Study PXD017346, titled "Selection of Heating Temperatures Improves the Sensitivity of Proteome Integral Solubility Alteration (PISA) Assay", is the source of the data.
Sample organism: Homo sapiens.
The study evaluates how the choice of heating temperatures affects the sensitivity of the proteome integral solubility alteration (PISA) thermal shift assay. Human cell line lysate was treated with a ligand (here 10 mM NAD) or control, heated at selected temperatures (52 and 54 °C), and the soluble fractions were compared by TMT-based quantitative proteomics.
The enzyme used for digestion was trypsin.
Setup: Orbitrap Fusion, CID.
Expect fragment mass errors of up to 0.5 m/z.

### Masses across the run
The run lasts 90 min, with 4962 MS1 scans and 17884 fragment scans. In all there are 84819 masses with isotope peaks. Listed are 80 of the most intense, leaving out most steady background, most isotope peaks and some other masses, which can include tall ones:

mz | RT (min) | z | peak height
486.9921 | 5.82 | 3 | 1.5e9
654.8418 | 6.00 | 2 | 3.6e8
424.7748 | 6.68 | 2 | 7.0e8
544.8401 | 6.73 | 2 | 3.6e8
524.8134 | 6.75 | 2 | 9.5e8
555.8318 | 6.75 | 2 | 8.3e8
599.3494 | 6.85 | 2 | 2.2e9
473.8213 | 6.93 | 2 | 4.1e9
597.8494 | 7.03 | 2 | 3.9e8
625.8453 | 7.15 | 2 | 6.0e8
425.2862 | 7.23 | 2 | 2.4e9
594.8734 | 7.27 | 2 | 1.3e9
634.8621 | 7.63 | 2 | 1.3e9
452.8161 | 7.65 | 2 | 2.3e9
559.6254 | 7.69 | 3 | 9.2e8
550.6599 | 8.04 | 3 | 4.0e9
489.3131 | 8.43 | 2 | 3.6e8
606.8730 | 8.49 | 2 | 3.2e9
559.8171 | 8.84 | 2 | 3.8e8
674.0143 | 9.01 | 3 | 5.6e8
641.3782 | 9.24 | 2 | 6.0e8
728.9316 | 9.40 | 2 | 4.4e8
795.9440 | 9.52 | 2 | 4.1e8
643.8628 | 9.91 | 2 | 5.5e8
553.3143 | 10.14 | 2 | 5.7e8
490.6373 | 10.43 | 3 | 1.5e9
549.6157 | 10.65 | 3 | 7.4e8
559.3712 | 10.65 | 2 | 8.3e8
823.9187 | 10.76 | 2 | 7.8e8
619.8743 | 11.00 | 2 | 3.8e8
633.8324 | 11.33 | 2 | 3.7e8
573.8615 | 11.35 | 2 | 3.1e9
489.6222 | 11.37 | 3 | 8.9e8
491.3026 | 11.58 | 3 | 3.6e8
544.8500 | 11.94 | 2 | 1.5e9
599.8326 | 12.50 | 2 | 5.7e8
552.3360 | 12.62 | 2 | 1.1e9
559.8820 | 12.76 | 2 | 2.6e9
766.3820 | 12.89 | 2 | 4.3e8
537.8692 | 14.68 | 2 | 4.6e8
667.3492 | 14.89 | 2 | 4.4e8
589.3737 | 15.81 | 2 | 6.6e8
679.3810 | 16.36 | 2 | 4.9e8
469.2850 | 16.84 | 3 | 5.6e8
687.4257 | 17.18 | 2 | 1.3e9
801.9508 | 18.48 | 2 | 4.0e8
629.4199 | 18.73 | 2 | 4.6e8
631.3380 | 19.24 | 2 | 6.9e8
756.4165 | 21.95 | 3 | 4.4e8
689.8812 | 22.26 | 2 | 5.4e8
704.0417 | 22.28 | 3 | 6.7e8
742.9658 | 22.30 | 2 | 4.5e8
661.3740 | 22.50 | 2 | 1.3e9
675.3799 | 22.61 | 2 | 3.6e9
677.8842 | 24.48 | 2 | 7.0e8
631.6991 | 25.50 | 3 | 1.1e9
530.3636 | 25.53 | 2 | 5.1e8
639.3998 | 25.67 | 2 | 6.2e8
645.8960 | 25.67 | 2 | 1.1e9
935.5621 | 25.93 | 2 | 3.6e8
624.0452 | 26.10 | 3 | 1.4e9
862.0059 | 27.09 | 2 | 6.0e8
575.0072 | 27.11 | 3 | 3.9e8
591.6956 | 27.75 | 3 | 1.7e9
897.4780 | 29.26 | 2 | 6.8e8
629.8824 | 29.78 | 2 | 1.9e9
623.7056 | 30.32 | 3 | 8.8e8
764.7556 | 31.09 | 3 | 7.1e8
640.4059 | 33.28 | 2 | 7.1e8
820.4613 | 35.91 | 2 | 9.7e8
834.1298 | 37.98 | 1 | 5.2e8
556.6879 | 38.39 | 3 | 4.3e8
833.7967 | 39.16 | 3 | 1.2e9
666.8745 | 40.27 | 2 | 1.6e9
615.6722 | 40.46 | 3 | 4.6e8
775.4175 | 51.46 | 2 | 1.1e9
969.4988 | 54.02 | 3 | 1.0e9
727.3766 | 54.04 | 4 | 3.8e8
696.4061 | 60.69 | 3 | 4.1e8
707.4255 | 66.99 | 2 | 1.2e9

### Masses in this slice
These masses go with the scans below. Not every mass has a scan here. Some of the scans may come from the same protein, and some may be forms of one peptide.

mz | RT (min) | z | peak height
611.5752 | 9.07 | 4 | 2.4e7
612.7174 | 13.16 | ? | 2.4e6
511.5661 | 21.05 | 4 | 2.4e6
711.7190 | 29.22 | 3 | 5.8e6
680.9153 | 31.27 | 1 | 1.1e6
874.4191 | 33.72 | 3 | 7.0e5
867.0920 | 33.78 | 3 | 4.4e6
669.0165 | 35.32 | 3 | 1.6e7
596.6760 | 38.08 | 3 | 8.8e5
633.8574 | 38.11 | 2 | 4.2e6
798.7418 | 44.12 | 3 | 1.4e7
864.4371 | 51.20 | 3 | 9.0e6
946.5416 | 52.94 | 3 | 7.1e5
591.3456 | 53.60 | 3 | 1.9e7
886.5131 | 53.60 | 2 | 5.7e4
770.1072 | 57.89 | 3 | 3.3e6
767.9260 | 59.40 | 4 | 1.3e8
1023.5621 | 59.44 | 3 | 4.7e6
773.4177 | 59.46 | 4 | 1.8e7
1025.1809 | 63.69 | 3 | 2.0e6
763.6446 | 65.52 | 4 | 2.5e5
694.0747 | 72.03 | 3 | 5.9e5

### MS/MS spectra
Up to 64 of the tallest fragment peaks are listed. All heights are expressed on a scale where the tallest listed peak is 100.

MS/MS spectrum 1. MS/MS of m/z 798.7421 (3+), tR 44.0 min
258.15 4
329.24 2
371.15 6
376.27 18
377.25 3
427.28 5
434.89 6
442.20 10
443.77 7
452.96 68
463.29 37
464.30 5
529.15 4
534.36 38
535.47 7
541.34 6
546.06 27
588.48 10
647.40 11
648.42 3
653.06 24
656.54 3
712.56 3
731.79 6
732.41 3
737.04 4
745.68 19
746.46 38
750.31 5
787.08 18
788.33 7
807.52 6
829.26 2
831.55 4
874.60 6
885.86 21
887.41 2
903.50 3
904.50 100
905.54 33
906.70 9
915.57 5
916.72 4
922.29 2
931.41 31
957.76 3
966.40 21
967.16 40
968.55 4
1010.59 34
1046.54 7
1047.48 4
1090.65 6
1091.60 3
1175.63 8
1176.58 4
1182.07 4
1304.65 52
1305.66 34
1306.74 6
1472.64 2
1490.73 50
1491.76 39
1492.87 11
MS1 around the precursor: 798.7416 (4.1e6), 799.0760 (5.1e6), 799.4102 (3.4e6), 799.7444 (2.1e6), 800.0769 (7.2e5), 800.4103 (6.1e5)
Explained peaks: [(376.27, "y1"), (463.29, "y2"), (534.36, "y3"), (647.40, "y4"), (807.52, "y5"), (904.50, "y6"), (452.96, "y6++"), (1090.65, "y7"), (546.06, "y7++"), (329.24, "b1"), (442.20, "b2"), (541.34, "b3"), (656.54, "b4"), (915.57, "b7"), (1046.54, "b8"), (1175.63, "b9"), (588.48, "b9++"), (1304.65, "b10"), (653.06, "b10++"), (1490.73, "b11"), (745.68, "b11++"), (874.60, "b13++"), (931.41, "b14++"), (966.40, "b15++"), (1472.64, "b11-H2O"), (737.04, "b11-H2O++"), (377.25, "y1 isotope"), (464.30, "y2 isotope"), (535.47, "y3 isotope"), (648.42, "y4 isotope"), (905.54, "y6 isotope"), (916.72, "b7 isotope"), (1047.48, "b8 isotope"), (1091.60, "y7 isotope"), (1176.58, "b9 isotope"), (1305.66, "b10 isotope"), (1491.76, "b11 isotope")]
Best hit: (+229.16)-VIVDGSDMEEWPC(+57.02)IASK(+229.16)
ID confidence: firm, 99%

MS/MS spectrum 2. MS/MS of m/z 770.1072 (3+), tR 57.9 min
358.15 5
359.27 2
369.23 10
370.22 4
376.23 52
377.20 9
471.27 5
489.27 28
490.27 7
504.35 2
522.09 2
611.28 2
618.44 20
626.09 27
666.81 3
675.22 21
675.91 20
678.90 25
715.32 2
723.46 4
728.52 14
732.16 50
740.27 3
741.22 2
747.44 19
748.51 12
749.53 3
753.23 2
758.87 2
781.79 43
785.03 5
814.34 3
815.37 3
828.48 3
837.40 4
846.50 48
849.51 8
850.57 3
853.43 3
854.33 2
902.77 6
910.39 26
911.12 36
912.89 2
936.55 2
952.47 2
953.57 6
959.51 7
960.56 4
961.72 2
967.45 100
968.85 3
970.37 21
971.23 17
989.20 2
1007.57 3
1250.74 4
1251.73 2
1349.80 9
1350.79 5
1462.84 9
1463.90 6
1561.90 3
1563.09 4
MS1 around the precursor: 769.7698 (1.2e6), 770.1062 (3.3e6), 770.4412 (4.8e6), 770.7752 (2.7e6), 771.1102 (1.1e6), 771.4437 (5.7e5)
Explained peaks: [(376.23, "y1"), (489.27, "y2"), (618.44, "y3"), (747.44, "y4"), (846.50, "y5"), (959.51, "y6"), (849.51, "b5"), (936.55, "b6"), (1007.57, "b7"), (1250.74, "b9"), (626.09, "b9++"), (1349.80, "b10"), (675.22, "b10++"), (1462.84, "b11"), (732.16, "b11++"), (1561.90, "b12"), (781.79, "b12++"), (910.39, "b14++"), (967.45, "b15++"), (504.35, "b2-H2O"), (377.20, "y1 isotope"), (490.27, "y2 isotope"), (850.57, "b5 isotope"), (960.56, "y6 isotope"), (1251.73, "b9 isotope"), (1350.79, "b10 isotope"), (1463.90, "b11 isotope")]
Best hit: (+229.16)-YELLTSANEVIVEEIK(+229.16)
ID confidence: firm, 99%

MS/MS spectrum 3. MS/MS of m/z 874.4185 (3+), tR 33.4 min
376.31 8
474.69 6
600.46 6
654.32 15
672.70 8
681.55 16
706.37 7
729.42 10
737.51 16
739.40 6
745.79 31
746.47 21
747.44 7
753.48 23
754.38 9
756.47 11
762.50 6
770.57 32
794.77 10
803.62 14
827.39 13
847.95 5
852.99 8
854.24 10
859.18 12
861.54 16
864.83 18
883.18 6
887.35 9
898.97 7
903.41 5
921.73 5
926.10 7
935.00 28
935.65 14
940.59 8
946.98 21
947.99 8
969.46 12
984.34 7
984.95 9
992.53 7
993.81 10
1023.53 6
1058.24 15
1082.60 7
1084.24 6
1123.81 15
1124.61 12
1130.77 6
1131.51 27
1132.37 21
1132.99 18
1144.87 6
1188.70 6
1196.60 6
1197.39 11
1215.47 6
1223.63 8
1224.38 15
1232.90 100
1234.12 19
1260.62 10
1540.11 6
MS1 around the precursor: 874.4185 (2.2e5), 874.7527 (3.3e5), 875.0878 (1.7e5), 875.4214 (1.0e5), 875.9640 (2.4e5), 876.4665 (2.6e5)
Explained peaks: [(376.31, "y1"), (654.32, "y3"), (753.48, "y4"), (969.46, "y6"), (1082.60, "y7"), (681.55, "y9++"), (745.79, "y10++"), (803.62, "y11++"), (903.41, "y13++"), (946.98, "y14++"), (1132.99, "y17++"), (600.46, "b3"), (729.42, "b4"), (887.35, "b6"), (1131.51, "b8"), (1260.62, "b9"), (770.57, "b11++"), (935.00, "b14++"), (984.34, "b15++"), (1058.24, "b16++"), (861.54, "b13-H2O++"), (926.10, "b14-H2O++"), (1123.81, "b17++ or y17-H2O++"), (754.38, "y4 isotope"), (1132.37, "b8 isotope")]
Best hit: (+229.16)-QQNESAEDEQELSEVFMK(+229.16) + a sodium ion in place of a proton (+21.982 Da) (site open)
ID confidence: good, 90%

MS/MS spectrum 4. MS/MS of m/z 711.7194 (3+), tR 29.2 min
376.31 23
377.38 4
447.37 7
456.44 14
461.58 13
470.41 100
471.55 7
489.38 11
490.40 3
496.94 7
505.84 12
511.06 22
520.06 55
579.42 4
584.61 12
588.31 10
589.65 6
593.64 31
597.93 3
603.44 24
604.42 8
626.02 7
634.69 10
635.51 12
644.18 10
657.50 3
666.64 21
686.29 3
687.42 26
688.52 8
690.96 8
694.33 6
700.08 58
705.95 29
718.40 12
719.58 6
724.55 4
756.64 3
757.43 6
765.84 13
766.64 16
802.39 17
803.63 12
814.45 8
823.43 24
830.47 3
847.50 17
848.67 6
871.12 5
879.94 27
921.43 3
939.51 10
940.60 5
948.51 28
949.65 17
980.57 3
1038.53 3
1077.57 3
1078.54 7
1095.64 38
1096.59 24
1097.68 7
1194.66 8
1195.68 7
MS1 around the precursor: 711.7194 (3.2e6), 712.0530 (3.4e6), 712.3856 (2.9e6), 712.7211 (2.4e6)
Explained peaks: [(376.31, "y1"), (489.38, "y2"), (603.44, "y3"), (718.40, "y4"), (847.50, "y5"), (948.51, "y6"), (1095.64, "y7"), (1194.66, "y8"), (597.93, "y8++"), (666.64, "y9++"), (588.31, "b4"), (687.42, "b5"), (802.39, "b6"), (939.51, "b7"), (470.41, "b7++"), (1038.53, "b8"), (520.06, "b8++"), (593.64, "b9++"), (644.18, "b10++"), (765.84, "b12++"), (879.94, "b14++"), (1077.57, "y7-H2O"), (1078.54, "y7-NH3"), (447.37, "a3"), (705.95, "precursor-H2O+++"), (377.38, "y1 isotope"), (490.40, "y2 isotope"), (604.42, "y3 isotope"), (688.52, "b5 isotope"), (719.58, "y4 isotope"), (848.67, "y5 isotope"), (940.60, "b7 isotope"), (949.65, "y6 isotope"), (1096.59, "y7 isotope"), (1195.68, "y8 isotope")]
Best hit: (+229.16)-GMGLVN(+0.98)HVFTEDNLK(+229.16)
ID confidence: good, 95%

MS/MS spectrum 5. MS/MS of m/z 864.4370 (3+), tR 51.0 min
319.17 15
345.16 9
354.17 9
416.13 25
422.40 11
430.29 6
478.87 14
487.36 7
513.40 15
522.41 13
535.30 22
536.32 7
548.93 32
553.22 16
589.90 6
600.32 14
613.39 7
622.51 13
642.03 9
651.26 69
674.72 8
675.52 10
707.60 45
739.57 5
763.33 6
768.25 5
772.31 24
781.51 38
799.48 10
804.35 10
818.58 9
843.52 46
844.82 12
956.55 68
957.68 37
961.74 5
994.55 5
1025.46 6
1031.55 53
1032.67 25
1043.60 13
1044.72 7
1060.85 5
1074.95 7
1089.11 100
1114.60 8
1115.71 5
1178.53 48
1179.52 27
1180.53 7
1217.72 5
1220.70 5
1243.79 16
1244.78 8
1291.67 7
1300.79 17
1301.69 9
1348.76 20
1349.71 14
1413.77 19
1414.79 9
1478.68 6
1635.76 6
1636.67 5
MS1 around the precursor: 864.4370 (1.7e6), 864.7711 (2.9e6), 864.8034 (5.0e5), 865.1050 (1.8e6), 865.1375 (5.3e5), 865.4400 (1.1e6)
Explained peaks: [(319.17, "y2"), (416.13, "y3"), (553.22, "y4"), (781.51, "y6"), (1031.55, "y8"), (1178.53, "y9"), (589.90, "y9++"), (1291.67, "y10"), (1348.76, "y11"), (674.72, "y11++"), (739.57, "y12++"), (1635.76, "y14"), (818.58, "y14++"), (430.29, "b2"), (487.36, "b3"), (600.32, "b4"), (772.31, "b6"), (843.52, "b7"), (422.40, "b7++"), (956.55, "b8"), (478.87, "b8++"), (1043.60, "b9"), (522.41, "b9++"), (1114.60, "b10"), (1243.79, "b11"), (622.51, "b11++"), (1300.79, "b12"), (651.26, "b12++"), (1413.77, "b13"), (707.60, "b13++"), (804.35, "b21+++"), (535.30, "y4-H2O"), (763.33, "y6-H2O"), (1025.46, "b9-H2O"), (613.39, "b11-H2O++"), (642.03, "b12-H2O++"), (961.74, "b17-H2O++"), (536.32, "y4-H2O isotope"), (957.68, "b8 isotope"), (1032.67, "y8 isotope"), (1044.72, "b9 isotope"), (1115.71, "b10 isotope"), (1179.52, "y9 isotope"), (1244.78, "b11 isotope"), (1301.69, "b12 isotope"), (1349.71, "y11 isotope"), (1414.79, "b13 isotope"), (1636.67, "y14 isotope")]
Best hit: (+229.16)-TVGLGDAISAEGLFYSEVHPHY
ID confidence: firm, 99%

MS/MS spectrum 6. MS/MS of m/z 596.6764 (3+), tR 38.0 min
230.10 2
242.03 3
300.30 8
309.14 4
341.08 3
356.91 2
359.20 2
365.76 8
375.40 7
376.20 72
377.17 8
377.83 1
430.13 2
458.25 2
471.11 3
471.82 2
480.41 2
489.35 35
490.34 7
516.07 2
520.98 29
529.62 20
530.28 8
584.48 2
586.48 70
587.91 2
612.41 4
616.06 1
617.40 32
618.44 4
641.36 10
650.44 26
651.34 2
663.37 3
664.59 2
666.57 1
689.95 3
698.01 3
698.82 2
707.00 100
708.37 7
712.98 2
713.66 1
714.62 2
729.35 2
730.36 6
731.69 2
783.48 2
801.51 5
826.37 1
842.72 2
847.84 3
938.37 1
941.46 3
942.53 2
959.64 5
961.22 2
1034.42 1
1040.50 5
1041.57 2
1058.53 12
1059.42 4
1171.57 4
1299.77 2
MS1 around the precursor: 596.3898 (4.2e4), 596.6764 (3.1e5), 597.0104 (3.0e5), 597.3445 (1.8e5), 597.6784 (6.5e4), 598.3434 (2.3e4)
Explained peaks: [(376.20, "y1"), (489.35, "y2"), (617.40, "y3"), (730.36, "y4"), (365.76, "y4++"), (801.51, "b7"), (1058.53, "b10"), (529.62, "b10++"), (1171.57, "b11"), (586.48, "b11++"), (650.44, "b12++"), (707.00, "b13++"), (300.30, "y3-H2O++"), (341.08, "b3-H2O"), (941.46, "b9-H2O"), (1040.50, "b10-H2O"), (520.98, "b10-H2O++"), (641.36, "b12-H2O++"), (698.01, "b13-H2O++"), (377.17, "y1 isotope"), (490.34, "y2 isotope"), (618.44, "y3 isotope"), (942.53, "b9-H2O isotope"), (1041.57, "b10-H2O isotope"), (1059.42, "b10 isotope")]
Best hit: NPM(+15.99)VETLGTVLQLK(+229.16)
ID confidence: firm, 98%

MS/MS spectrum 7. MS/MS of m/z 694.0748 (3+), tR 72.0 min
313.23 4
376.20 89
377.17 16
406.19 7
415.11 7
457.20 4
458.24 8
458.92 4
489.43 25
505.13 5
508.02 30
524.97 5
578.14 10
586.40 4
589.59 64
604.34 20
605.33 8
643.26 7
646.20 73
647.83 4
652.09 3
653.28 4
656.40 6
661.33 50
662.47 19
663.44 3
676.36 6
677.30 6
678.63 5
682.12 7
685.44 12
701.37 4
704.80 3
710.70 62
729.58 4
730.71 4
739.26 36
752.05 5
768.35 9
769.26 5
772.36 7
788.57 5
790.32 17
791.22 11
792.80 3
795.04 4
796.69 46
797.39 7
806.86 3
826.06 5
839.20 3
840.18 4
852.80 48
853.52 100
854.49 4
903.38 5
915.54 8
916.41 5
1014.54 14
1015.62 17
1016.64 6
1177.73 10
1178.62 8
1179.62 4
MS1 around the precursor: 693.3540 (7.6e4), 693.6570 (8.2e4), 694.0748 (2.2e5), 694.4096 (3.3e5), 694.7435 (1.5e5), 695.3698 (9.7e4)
Explained peaks: [(376.20, "y1"), (489.43, "y2"), (604.34, "y3"), (661.33, "y4"), (790.32, "y5"), (903.38, "y6"), (457.20, "b2"), (768.35, "b5"), (915.54, "b6"), (458.24, "b6++"), (1014.54, "b7"), (508.02, "b7++"), (1177.73, "b8"), (589.59, "b8++"), (646.20, "b9++"), (710.70, "b10++"), (739.26, "b11++"), (796.69, "b12++"), (852.80, "b13++"), (586.40, "y3-H2O"), (772.36, "y5-H2O"), (701.37, "b10-H2O++"), (377.17, "y1 isotope"), (605.33, "y3 isotope"), (662.47, "y4 isotope"), (769.26, "b5 isotope"), (791.22, "y5 isotope"), (916.41, "b6 isotope"), (1178.62, "b8 isotope")]
Best hit: (+229.16)-NLPTIFVYLEGDIK(+229.16)
ID confidence: firm, 99%

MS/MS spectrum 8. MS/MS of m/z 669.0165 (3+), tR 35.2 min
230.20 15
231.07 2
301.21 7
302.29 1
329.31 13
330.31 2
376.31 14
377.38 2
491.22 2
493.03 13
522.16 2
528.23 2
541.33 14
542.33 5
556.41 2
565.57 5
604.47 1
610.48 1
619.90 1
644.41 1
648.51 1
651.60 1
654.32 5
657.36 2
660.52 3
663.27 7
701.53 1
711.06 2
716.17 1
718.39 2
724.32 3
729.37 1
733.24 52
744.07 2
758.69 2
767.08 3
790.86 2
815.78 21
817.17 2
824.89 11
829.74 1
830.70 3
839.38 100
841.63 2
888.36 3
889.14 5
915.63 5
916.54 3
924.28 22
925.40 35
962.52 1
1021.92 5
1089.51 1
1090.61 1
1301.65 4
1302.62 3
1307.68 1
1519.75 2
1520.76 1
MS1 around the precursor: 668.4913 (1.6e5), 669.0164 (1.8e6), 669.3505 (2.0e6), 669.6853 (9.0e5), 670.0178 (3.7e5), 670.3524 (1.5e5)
Explained peaks: [(376.31, "y1"), (718.39, "y5"), (733.24, "y11++"), (839.38, "y13++"), (329.31, "b1"), (541.33, "b3"), (815.78, "b13++"), (301.21, "a1"), (663.27, "precursor-H2O+++"), (377.38, "y1 isotope"), (542.33, "b3 isotope")]
Best hit: (+229.16)-VPDSTYEMIGGLDK(+229.16) + a sodium ion in place of a proton (+21.982 Da) (site open)
ID confidence: good, 90%

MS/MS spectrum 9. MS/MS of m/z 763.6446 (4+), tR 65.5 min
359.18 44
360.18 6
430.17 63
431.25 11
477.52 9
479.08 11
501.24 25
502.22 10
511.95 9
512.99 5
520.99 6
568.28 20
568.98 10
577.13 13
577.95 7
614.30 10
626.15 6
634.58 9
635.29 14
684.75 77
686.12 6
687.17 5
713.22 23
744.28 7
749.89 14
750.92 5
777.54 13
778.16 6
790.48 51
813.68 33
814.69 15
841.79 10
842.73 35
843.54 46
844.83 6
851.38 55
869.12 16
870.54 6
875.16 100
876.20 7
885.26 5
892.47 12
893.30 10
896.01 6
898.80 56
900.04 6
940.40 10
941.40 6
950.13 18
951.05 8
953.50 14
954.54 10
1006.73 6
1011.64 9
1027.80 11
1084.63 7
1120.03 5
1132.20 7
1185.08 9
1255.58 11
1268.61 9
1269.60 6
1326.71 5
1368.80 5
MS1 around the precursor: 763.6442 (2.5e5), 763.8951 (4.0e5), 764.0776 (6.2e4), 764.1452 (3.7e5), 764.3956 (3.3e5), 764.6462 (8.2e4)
Explained peaks: [(359.18, "y3"), (430.17, "y4"), (501.24, "y5"), (614.30, "y6"), (749.89, "y15++"), (842.73, "y17++"), (892.47, "y18++"), (950.13, "y19++"), (1006.73, "y20++"), (790.48, "b6"), (953.50, "b7"), (1268.61, "b10"), (777.54, "b13++"), (841.79, "b14++"), (870.54, "b15++"), (1027.80, "b18++"), (1120.03, "b20++"), (360.18, "y3 isotope"), (431.25, "y4 isotope"), (502.22, "y5 isotope"), (954.54, "b7 isotope"), (1269.60, "b10 isotope")]
Best hit: (+229.16)-ATFAGLYSLDVGEEGDQAIAEALAAPSR
ID confidence: good, 90%

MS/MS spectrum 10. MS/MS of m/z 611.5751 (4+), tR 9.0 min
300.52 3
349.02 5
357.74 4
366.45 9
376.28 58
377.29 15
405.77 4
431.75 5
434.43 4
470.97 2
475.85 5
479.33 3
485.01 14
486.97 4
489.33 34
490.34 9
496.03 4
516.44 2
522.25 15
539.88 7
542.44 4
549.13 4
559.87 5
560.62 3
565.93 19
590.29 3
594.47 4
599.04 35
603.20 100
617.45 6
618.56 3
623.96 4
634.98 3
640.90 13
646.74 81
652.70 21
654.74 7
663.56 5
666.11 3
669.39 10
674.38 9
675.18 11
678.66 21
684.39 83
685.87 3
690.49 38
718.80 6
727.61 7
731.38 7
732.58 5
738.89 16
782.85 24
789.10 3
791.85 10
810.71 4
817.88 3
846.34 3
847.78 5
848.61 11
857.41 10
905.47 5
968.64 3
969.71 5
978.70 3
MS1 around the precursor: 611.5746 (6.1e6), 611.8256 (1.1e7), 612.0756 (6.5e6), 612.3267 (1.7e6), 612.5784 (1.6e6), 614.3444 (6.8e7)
Explained peaks: [(376.28, "y1"), (489.33, "y2"), (617.45, "y3"), (731.38, "y4"), (366.45, "y4++"), (674.38, "y9++"), (738.89, "y10++"), (789.10, "y11++"), (599.04, "b12++"), (791.85, "b15++"), (857.41, "b16++"), (485.01, "b10++ or b3"), (377.29, "y1 isotope"), (490.34, "y2 isotope"), (618.56, "y3 isotope")]
Best hit: (+229.16)-PTGGPGGGGTQTQQQMNQLK(+229.16)
ID confidence: firm, 99%

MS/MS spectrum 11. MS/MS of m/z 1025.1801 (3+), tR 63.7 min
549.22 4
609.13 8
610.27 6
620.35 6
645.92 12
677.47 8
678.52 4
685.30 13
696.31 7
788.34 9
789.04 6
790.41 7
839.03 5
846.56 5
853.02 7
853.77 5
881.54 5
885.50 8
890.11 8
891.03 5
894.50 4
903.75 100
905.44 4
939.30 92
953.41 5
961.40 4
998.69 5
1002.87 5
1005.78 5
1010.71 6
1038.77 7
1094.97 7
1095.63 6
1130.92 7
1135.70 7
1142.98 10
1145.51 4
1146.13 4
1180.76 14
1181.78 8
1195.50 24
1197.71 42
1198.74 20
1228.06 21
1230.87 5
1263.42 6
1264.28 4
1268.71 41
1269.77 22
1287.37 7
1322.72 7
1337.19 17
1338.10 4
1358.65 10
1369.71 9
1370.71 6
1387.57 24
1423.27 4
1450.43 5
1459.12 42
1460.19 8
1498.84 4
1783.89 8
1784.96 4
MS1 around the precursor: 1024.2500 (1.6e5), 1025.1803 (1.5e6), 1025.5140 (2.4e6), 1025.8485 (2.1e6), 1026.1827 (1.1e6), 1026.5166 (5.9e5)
Against scan 9, the neutral mass is about 21.97 Da heavier. Recurring here: scan 9's b6, b7 and b10. Shifted by that mass, divided by the ion's charge: that scan's b13++ to 788.34, b14++ to 853.02, b15++ to 881.54, b18++ to 1038.77, y18++ to 903.75.
Explained peaks: [(885.50, "y9"), (998.69, "y10"), (1197.71, "y12"), (1369.71, "y14"), (1498.84, "y15"), (903.75, "y18++"), (1142.98, "y22++"), (1228.06, "y24++"), (1263.42, "y25++"), (1387.57, "y27++"), (549.22, "b3"), (620.35, "b4"), (677.47, "b5"), (790.41, "b6"), (953.41, "b7"), (1268.71, "b10"), (788.34, "b13++"), (853.02, "b14++"), (881.54, "b15++"), (939.30, "b16++"), (1038.77, "b18++"), (1094.97, "b19++"), (1195.50, "b21++"), (1287.37, "b23++"), (1322.72, "b24++"), (1358.65, "b25++"), (1450.43, "b27++"), (1180.76, "y12-NH3"), (894.50, "y18-H2O++"), (1135.70, "b9-H2O"), (685.30, "y14++ or y7"), (678.52, "b5 isotope"), (1181.78, "y12-NH3 isotope"), (1198.74, "y12 isotope"), (1269.77, "b10 isotope"), (1370.71, "y14 isotope")]
Best hit: (+229.16)-ATFAGLYSLDVGEEGDQAIAEALAAPSR and a sodium ion in place of a proton (+21.982 Da), position not fixed by the fragments
ID confidence: good, 90%

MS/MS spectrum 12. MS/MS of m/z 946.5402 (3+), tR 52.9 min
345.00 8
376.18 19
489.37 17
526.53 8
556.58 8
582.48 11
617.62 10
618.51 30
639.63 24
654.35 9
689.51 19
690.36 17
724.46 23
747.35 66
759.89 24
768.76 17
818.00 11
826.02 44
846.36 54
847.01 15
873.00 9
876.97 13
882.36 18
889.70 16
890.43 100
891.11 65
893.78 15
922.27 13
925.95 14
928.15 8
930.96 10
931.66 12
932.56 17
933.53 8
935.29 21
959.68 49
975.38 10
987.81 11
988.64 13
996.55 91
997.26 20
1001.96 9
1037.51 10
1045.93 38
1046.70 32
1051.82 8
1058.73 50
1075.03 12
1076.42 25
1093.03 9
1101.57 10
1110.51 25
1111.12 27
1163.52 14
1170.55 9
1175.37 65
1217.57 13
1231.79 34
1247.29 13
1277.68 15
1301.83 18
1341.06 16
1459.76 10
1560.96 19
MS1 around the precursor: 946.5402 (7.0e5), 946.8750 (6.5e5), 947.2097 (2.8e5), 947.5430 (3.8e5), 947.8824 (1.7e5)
Relative to scan 2, this peptide measures about 529.30 Da heavier. The peaks in common include that scan's y1, y2, y3, y4, y5 and y6. Moved by the same mass, divided by the ion's charge: that scan's b9++ to 890.43 (b12++ here), b11++ to 996.55 (b14++ here), b14++ to 1175.37 (b17++ here), b15++ to 1231.79 (b18++ here).
Explained peaks: [(376.18, "y1"), (489.37, "y2"), (618.51, "y3"), (747.35, "y4"), (846.36, "y5"), (959.68, "y6"), (1058.73, "y7"), (1301.83, "y9"), (1459.76, "y11"), (1560.96, "y12"), (1247.29, "y18++"), (345.00, "b1"), (1051.82, "b5"), (526.53, "b5++"), (1277.68, "b7"), (639.63, "b7++"), (826.02, "b11++"), (890.43, "b12++"), (996.55, "b14++"), (1045.93, "b15++"), (1110.51, "b16++"), (1175.37, "b17++"), (1231.79, "b18++"), (724.46, "b9-H2O++"), (987.81, "b14-H2O++")]
Best hit: (+229.16)-DGK(+229.16)YELLTSANEVIVEEIK(+229.16)
ID confidence: firm, 99%

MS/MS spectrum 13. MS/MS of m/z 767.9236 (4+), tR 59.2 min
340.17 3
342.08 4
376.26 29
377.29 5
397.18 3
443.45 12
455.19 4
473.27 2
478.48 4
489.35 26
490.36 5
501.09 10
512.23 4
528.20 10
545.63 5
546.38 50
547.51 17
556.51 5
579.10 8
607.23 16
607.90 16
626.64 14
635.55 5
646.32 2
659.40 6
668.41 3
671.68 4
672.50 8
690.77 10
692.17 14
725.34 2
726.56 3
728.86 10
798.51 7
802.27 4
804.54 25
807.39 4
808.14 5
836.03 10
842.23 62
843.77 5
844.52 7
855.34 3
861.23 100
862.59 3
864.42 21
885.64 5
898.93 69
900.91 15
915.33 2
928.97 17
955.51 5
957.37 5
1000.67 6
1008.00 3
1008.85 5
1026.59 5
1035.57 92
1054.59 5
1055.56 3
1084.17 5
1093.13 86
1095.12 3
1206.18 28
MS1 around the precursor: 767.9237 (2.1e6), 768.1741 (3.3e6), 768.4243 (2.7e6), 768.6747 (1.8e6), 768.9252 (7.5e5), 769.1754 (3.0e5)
Explained peaks: [(376.26, "y1"), (489.35, "y2"), (546.38, "y3"), (659.40, "y4"), (885.64, "y6"), (443.45, "y6++"), (1000.67, "y7"), (501.09, "y7++"), (607.23, "y9++"), (900.91, "y14++"), (1008.00, "y17++"), (646.32, "b4"), (955.51, "b7"), (1054.59, "b8"), (692.17, "b12++"), (807.39, "b14++"), (864.42, "b15++"), (928.97, "b16++"), (725.34, "b5-H2O"), (842.23, "y22+++ or b6"), (377.29, "y1 isotope"), (490.36, "y2 isotope"), (547.51, "y3 isotope"), (1055.56, "b8 isotope")]
Best hit: (+229.16)-GEETPVIVGSALC(+57.02)ALEGRDPELGLK(+229.16)
ID confidence: firm, 99%

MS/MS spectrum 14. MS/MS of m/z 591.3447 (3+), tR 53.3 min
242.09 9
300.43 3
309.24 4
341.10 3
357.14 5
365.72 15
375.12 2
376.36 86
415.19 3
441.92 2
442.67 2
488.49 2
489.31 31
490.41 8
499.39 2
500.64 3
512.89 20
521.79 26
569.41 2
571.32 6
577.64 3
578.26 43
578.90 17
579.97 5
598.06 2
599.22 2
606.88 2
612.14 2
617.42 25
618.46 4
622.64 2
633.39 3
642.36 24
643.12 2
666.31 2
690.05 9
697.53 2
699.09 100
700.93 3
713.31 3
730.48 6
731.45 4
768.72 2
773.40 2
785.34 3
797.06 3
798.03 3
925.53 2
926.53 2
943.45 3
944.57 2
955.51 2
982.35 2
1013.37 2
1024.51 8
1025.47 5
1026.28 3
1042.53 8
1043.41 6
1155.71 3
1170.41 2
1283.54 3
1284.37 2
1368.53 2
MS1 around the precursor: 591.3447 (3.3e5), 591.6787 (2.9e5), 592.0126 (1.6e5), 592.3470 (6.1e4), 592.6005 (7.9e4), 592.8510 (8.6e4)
Compared with scan 6, this peptide measures about 16.00 Da lighter. The peaks in common include scan 6's y1, y2, y3, y4 and y4++. Shifted by that mass, divided by the ion's charge: scan 6's b7 to 785.34, b10 to 1042.53, b10++ to 521.79, b11 to 1155.71, b11++ to 578.26.
Explained peaks: [(376.36, "y1"), (489.31, "y2"), (617.42, "y3"), (309.24, "y3++"), (730.48, "y4"), (365.72, "y4++"), (571.32, "b5"), (785.34, "b7"), (943.45, "b9"), (1042.53, "b10"), (521.79, "b10++"), (1155.71, "b11"), (578.26, "b11++"), (1283.54, "b12"), (642.36, "b12++"), (699.09, "b13++"), (925.53, "b9-H2O"), (1024.51, "b10-H2O"), (512.89, "b10-H2O++"), (569.41, "b11-H2O++"), (633.39, "b12-H2O++"), (690.05, "b13-H2O++"), (490.41, "y2 isotope"), (618.46, "y3 isotope"), (731.45, "y4 isotope"), (926.53, "b9-H2O isotope"), (944.57, "b9 isotope"), (1043.41, "b10 isotope"), (1284.37, "b12 isotope")]
Best hit: NPMVETLGTVLQLK(+229.16)
ID confidence: firm, 99%

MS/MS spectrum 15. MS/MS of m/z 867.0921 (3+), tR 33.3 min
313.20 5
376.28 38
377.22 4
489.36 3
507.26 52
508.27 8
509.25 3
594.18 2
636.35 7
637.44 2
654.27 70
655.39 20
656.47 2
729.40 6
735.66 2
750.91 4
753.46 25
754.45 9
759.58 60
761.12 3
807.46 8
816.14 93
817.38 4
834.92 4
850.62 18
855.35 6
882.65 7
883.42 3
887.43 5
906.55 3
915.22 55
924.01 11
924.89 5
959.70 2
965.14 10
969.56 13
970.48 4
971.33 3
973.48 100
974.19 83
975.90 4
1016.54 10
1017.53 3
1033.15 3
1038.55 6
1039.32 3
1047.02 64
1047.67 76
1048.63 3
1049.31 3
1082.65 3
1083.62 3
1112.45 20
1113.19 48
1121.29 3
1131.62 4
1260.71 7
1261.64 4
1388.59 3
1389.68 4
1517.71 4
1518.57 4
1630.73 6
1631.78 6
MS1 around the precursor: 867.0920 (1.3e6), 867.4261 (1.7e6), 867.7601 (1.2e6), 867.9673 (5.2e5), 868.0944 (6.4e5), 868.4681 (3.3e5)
Relative to scan 3, this peptide measures about 21.98 Da lighter. The peaks in common include that scan's b6, b8, b9, y1, y3, y4, y6 and y7. Moved by the same mass, divided by the ion's charge: scan 3's b11++ to 759.58, b14++ to 924.01, b15++ to 973.48, b16++ to 1047.02.
Explained peaks: [(376.28, "y1"), (507.26, "y2"), (654.27, "y3"), (753.46, "y4"), (882.65, "y5"), (969.56, "y6"), (1082.65, "y7"), (729.40, "b4"), (887.43, "b6"), (1016.54, "b7"), (1131.62, "b8"), (1260.71, "b9"), (1388.59, "b10"), (1517.71, "b11"), (759.58, "b11++"), (1630.73, "b12"), (816.14, "b12++"), (924.01, "b14++"), (973.48, "b15++"), (1047.02, "b16++"), (489.36, "y2-H2O"), (636.35, "y3-H2O"), (850.62, "b13-H2O++"), (915.22, "b14-H2O++"), (1112.45, "b17++ or y17-H2O++"), (508.27, "y2 isotope"), (655.39, "y3 isotope"), (754.45, "y4 isotope"), (970.48, "y6 isotope"), (1017.53, "b7 isotope"), (1083.62, "y7 isotope"), (1261.64, "b9 isotope"), (1518.57, "b11 isotope"), (1631.78, "b12 isotope")]
Best hit: (+229.16)-QQNESAEDEQELSEVFMK(+229.16)
ID confidence: firm, 99%

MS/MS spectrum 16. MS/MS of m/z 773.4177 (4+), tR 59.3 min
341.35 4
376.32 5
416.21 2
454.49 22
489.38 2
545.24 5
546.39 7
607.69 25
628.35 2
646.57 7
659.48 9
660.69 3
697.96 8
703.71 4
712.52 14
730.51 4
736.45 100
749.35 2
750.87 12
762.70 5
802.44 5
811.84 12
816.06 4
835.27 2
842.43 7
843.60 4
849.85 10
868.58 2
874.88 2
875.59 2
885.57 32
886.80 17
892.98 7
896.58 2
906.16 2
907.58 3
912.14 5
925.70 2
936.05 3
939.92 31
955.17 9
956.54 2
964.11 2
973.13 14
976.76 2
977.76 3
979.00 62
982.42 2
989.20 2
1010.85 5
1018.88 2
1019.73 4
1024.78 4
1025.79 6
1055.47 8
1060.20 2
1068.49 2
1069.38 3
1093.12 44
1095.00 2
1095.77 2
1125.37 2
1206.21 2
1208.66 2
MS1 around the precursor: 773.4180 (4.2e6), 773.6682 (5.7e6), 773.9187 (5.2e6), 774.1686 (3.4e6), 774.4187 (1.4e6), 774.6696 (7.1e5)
Explained peaks: none made
Best hit: none found

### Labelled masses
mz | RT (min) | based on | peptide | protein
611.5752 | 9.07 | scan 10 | (+229.16)-PTGGPGGGGTQTQQQMNQLK(+229.16) | DDX6
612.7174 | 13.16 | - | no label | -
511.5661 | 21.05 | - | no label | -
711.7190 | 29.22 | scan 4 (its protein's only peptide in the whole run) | (+229.16)-GMGLVN(+0.98)HVFTEDNLK(+229.16) | PPAT (rests on one peptide)
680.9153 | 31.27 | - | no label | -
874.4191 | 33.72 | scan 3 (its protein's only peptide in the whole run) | (+229.16)-QQNESAEDEQELSEVFMK(+229.16) + a sodium ion in place of a proton (+21.982 Da) (site open) | POLR2D (rests on one peptide)
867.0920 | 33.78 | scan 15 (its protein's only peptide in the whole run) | (+229.16)-QQNESAEDEQELSEVFMK(+229.16) | POLR2D (rests on one peptide)
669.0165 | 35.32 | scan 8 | (+229.16)-VPDSTYEMIGGLDK(+229.16) and a sodium ion in place of a proton (+21.982 Da), position not fixed by the fragments | PSMC5
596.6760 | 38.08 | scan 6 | NPM(+15.99)VETLGTVLQLK(+229.16) | PTPN11
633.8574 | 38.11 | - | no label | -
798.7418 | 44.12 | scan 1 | (+229.16)-VIVDGSDMEEWPC(+57.02)IASK(+229.16) | TNRC6B
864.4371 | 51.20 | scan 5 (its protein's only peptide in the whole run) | (+229.16)-TVGLGDAISAEGLFYSEVHPHY | ADPGK (rests on one peptide)
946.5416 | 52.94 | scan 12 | (+229.16)-DGK(+229.16)YELLTSANEVIVEEIK(+229.16) | GTF2H3
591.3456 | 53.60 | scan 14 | NPMVETLGTVLQLK(+229.16) | PTPN11
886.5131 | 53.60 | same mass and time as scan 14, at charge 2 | NPMVETLGTVLQLK(+229.16) | PTPN11
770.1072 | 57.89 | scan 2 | (+229.16)-YELLTSANEVIVEEIK(+229.16) | GTF2H3
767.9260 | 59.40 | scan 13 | (+229.16)-GEETPVIVGSALC(+57.02)ALEGRDPELGLK(+229.16) | TUFM
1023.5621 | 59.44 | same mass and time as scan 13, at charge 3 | (+229.16)-GEETPVIVGSALC(+57.02)ALEGRDPELGLK(+229.16) | TUFM
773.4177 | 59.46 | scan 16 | no label | -
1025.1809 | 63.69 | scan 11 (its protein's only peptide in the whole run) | (+229.16)-ATFAGLYSLDVGEEGDQAIAEALAAPSR + a sodium ion in place of a proton (+21.982 Da) (site open) | GSS (rests on one peptide)
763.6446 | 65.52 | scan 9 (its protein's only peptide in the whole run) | (+229.16)-ATFAGLYSLDVGEEGDQAIAEALAAPSR | GSS (rests on one peptide)
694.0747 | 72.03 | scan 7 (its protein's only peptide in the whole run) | (+229.16)-NLPTIFVYLEGDIK(+229.16) | PDCL3 (rests on one peptide)

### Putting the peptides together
- Scans 2 and 12: 2 peptides of General transcription factor IIH subunit 3 (GTF2H3, Q13889). These scans cover residues 98-116 of its 308 residues.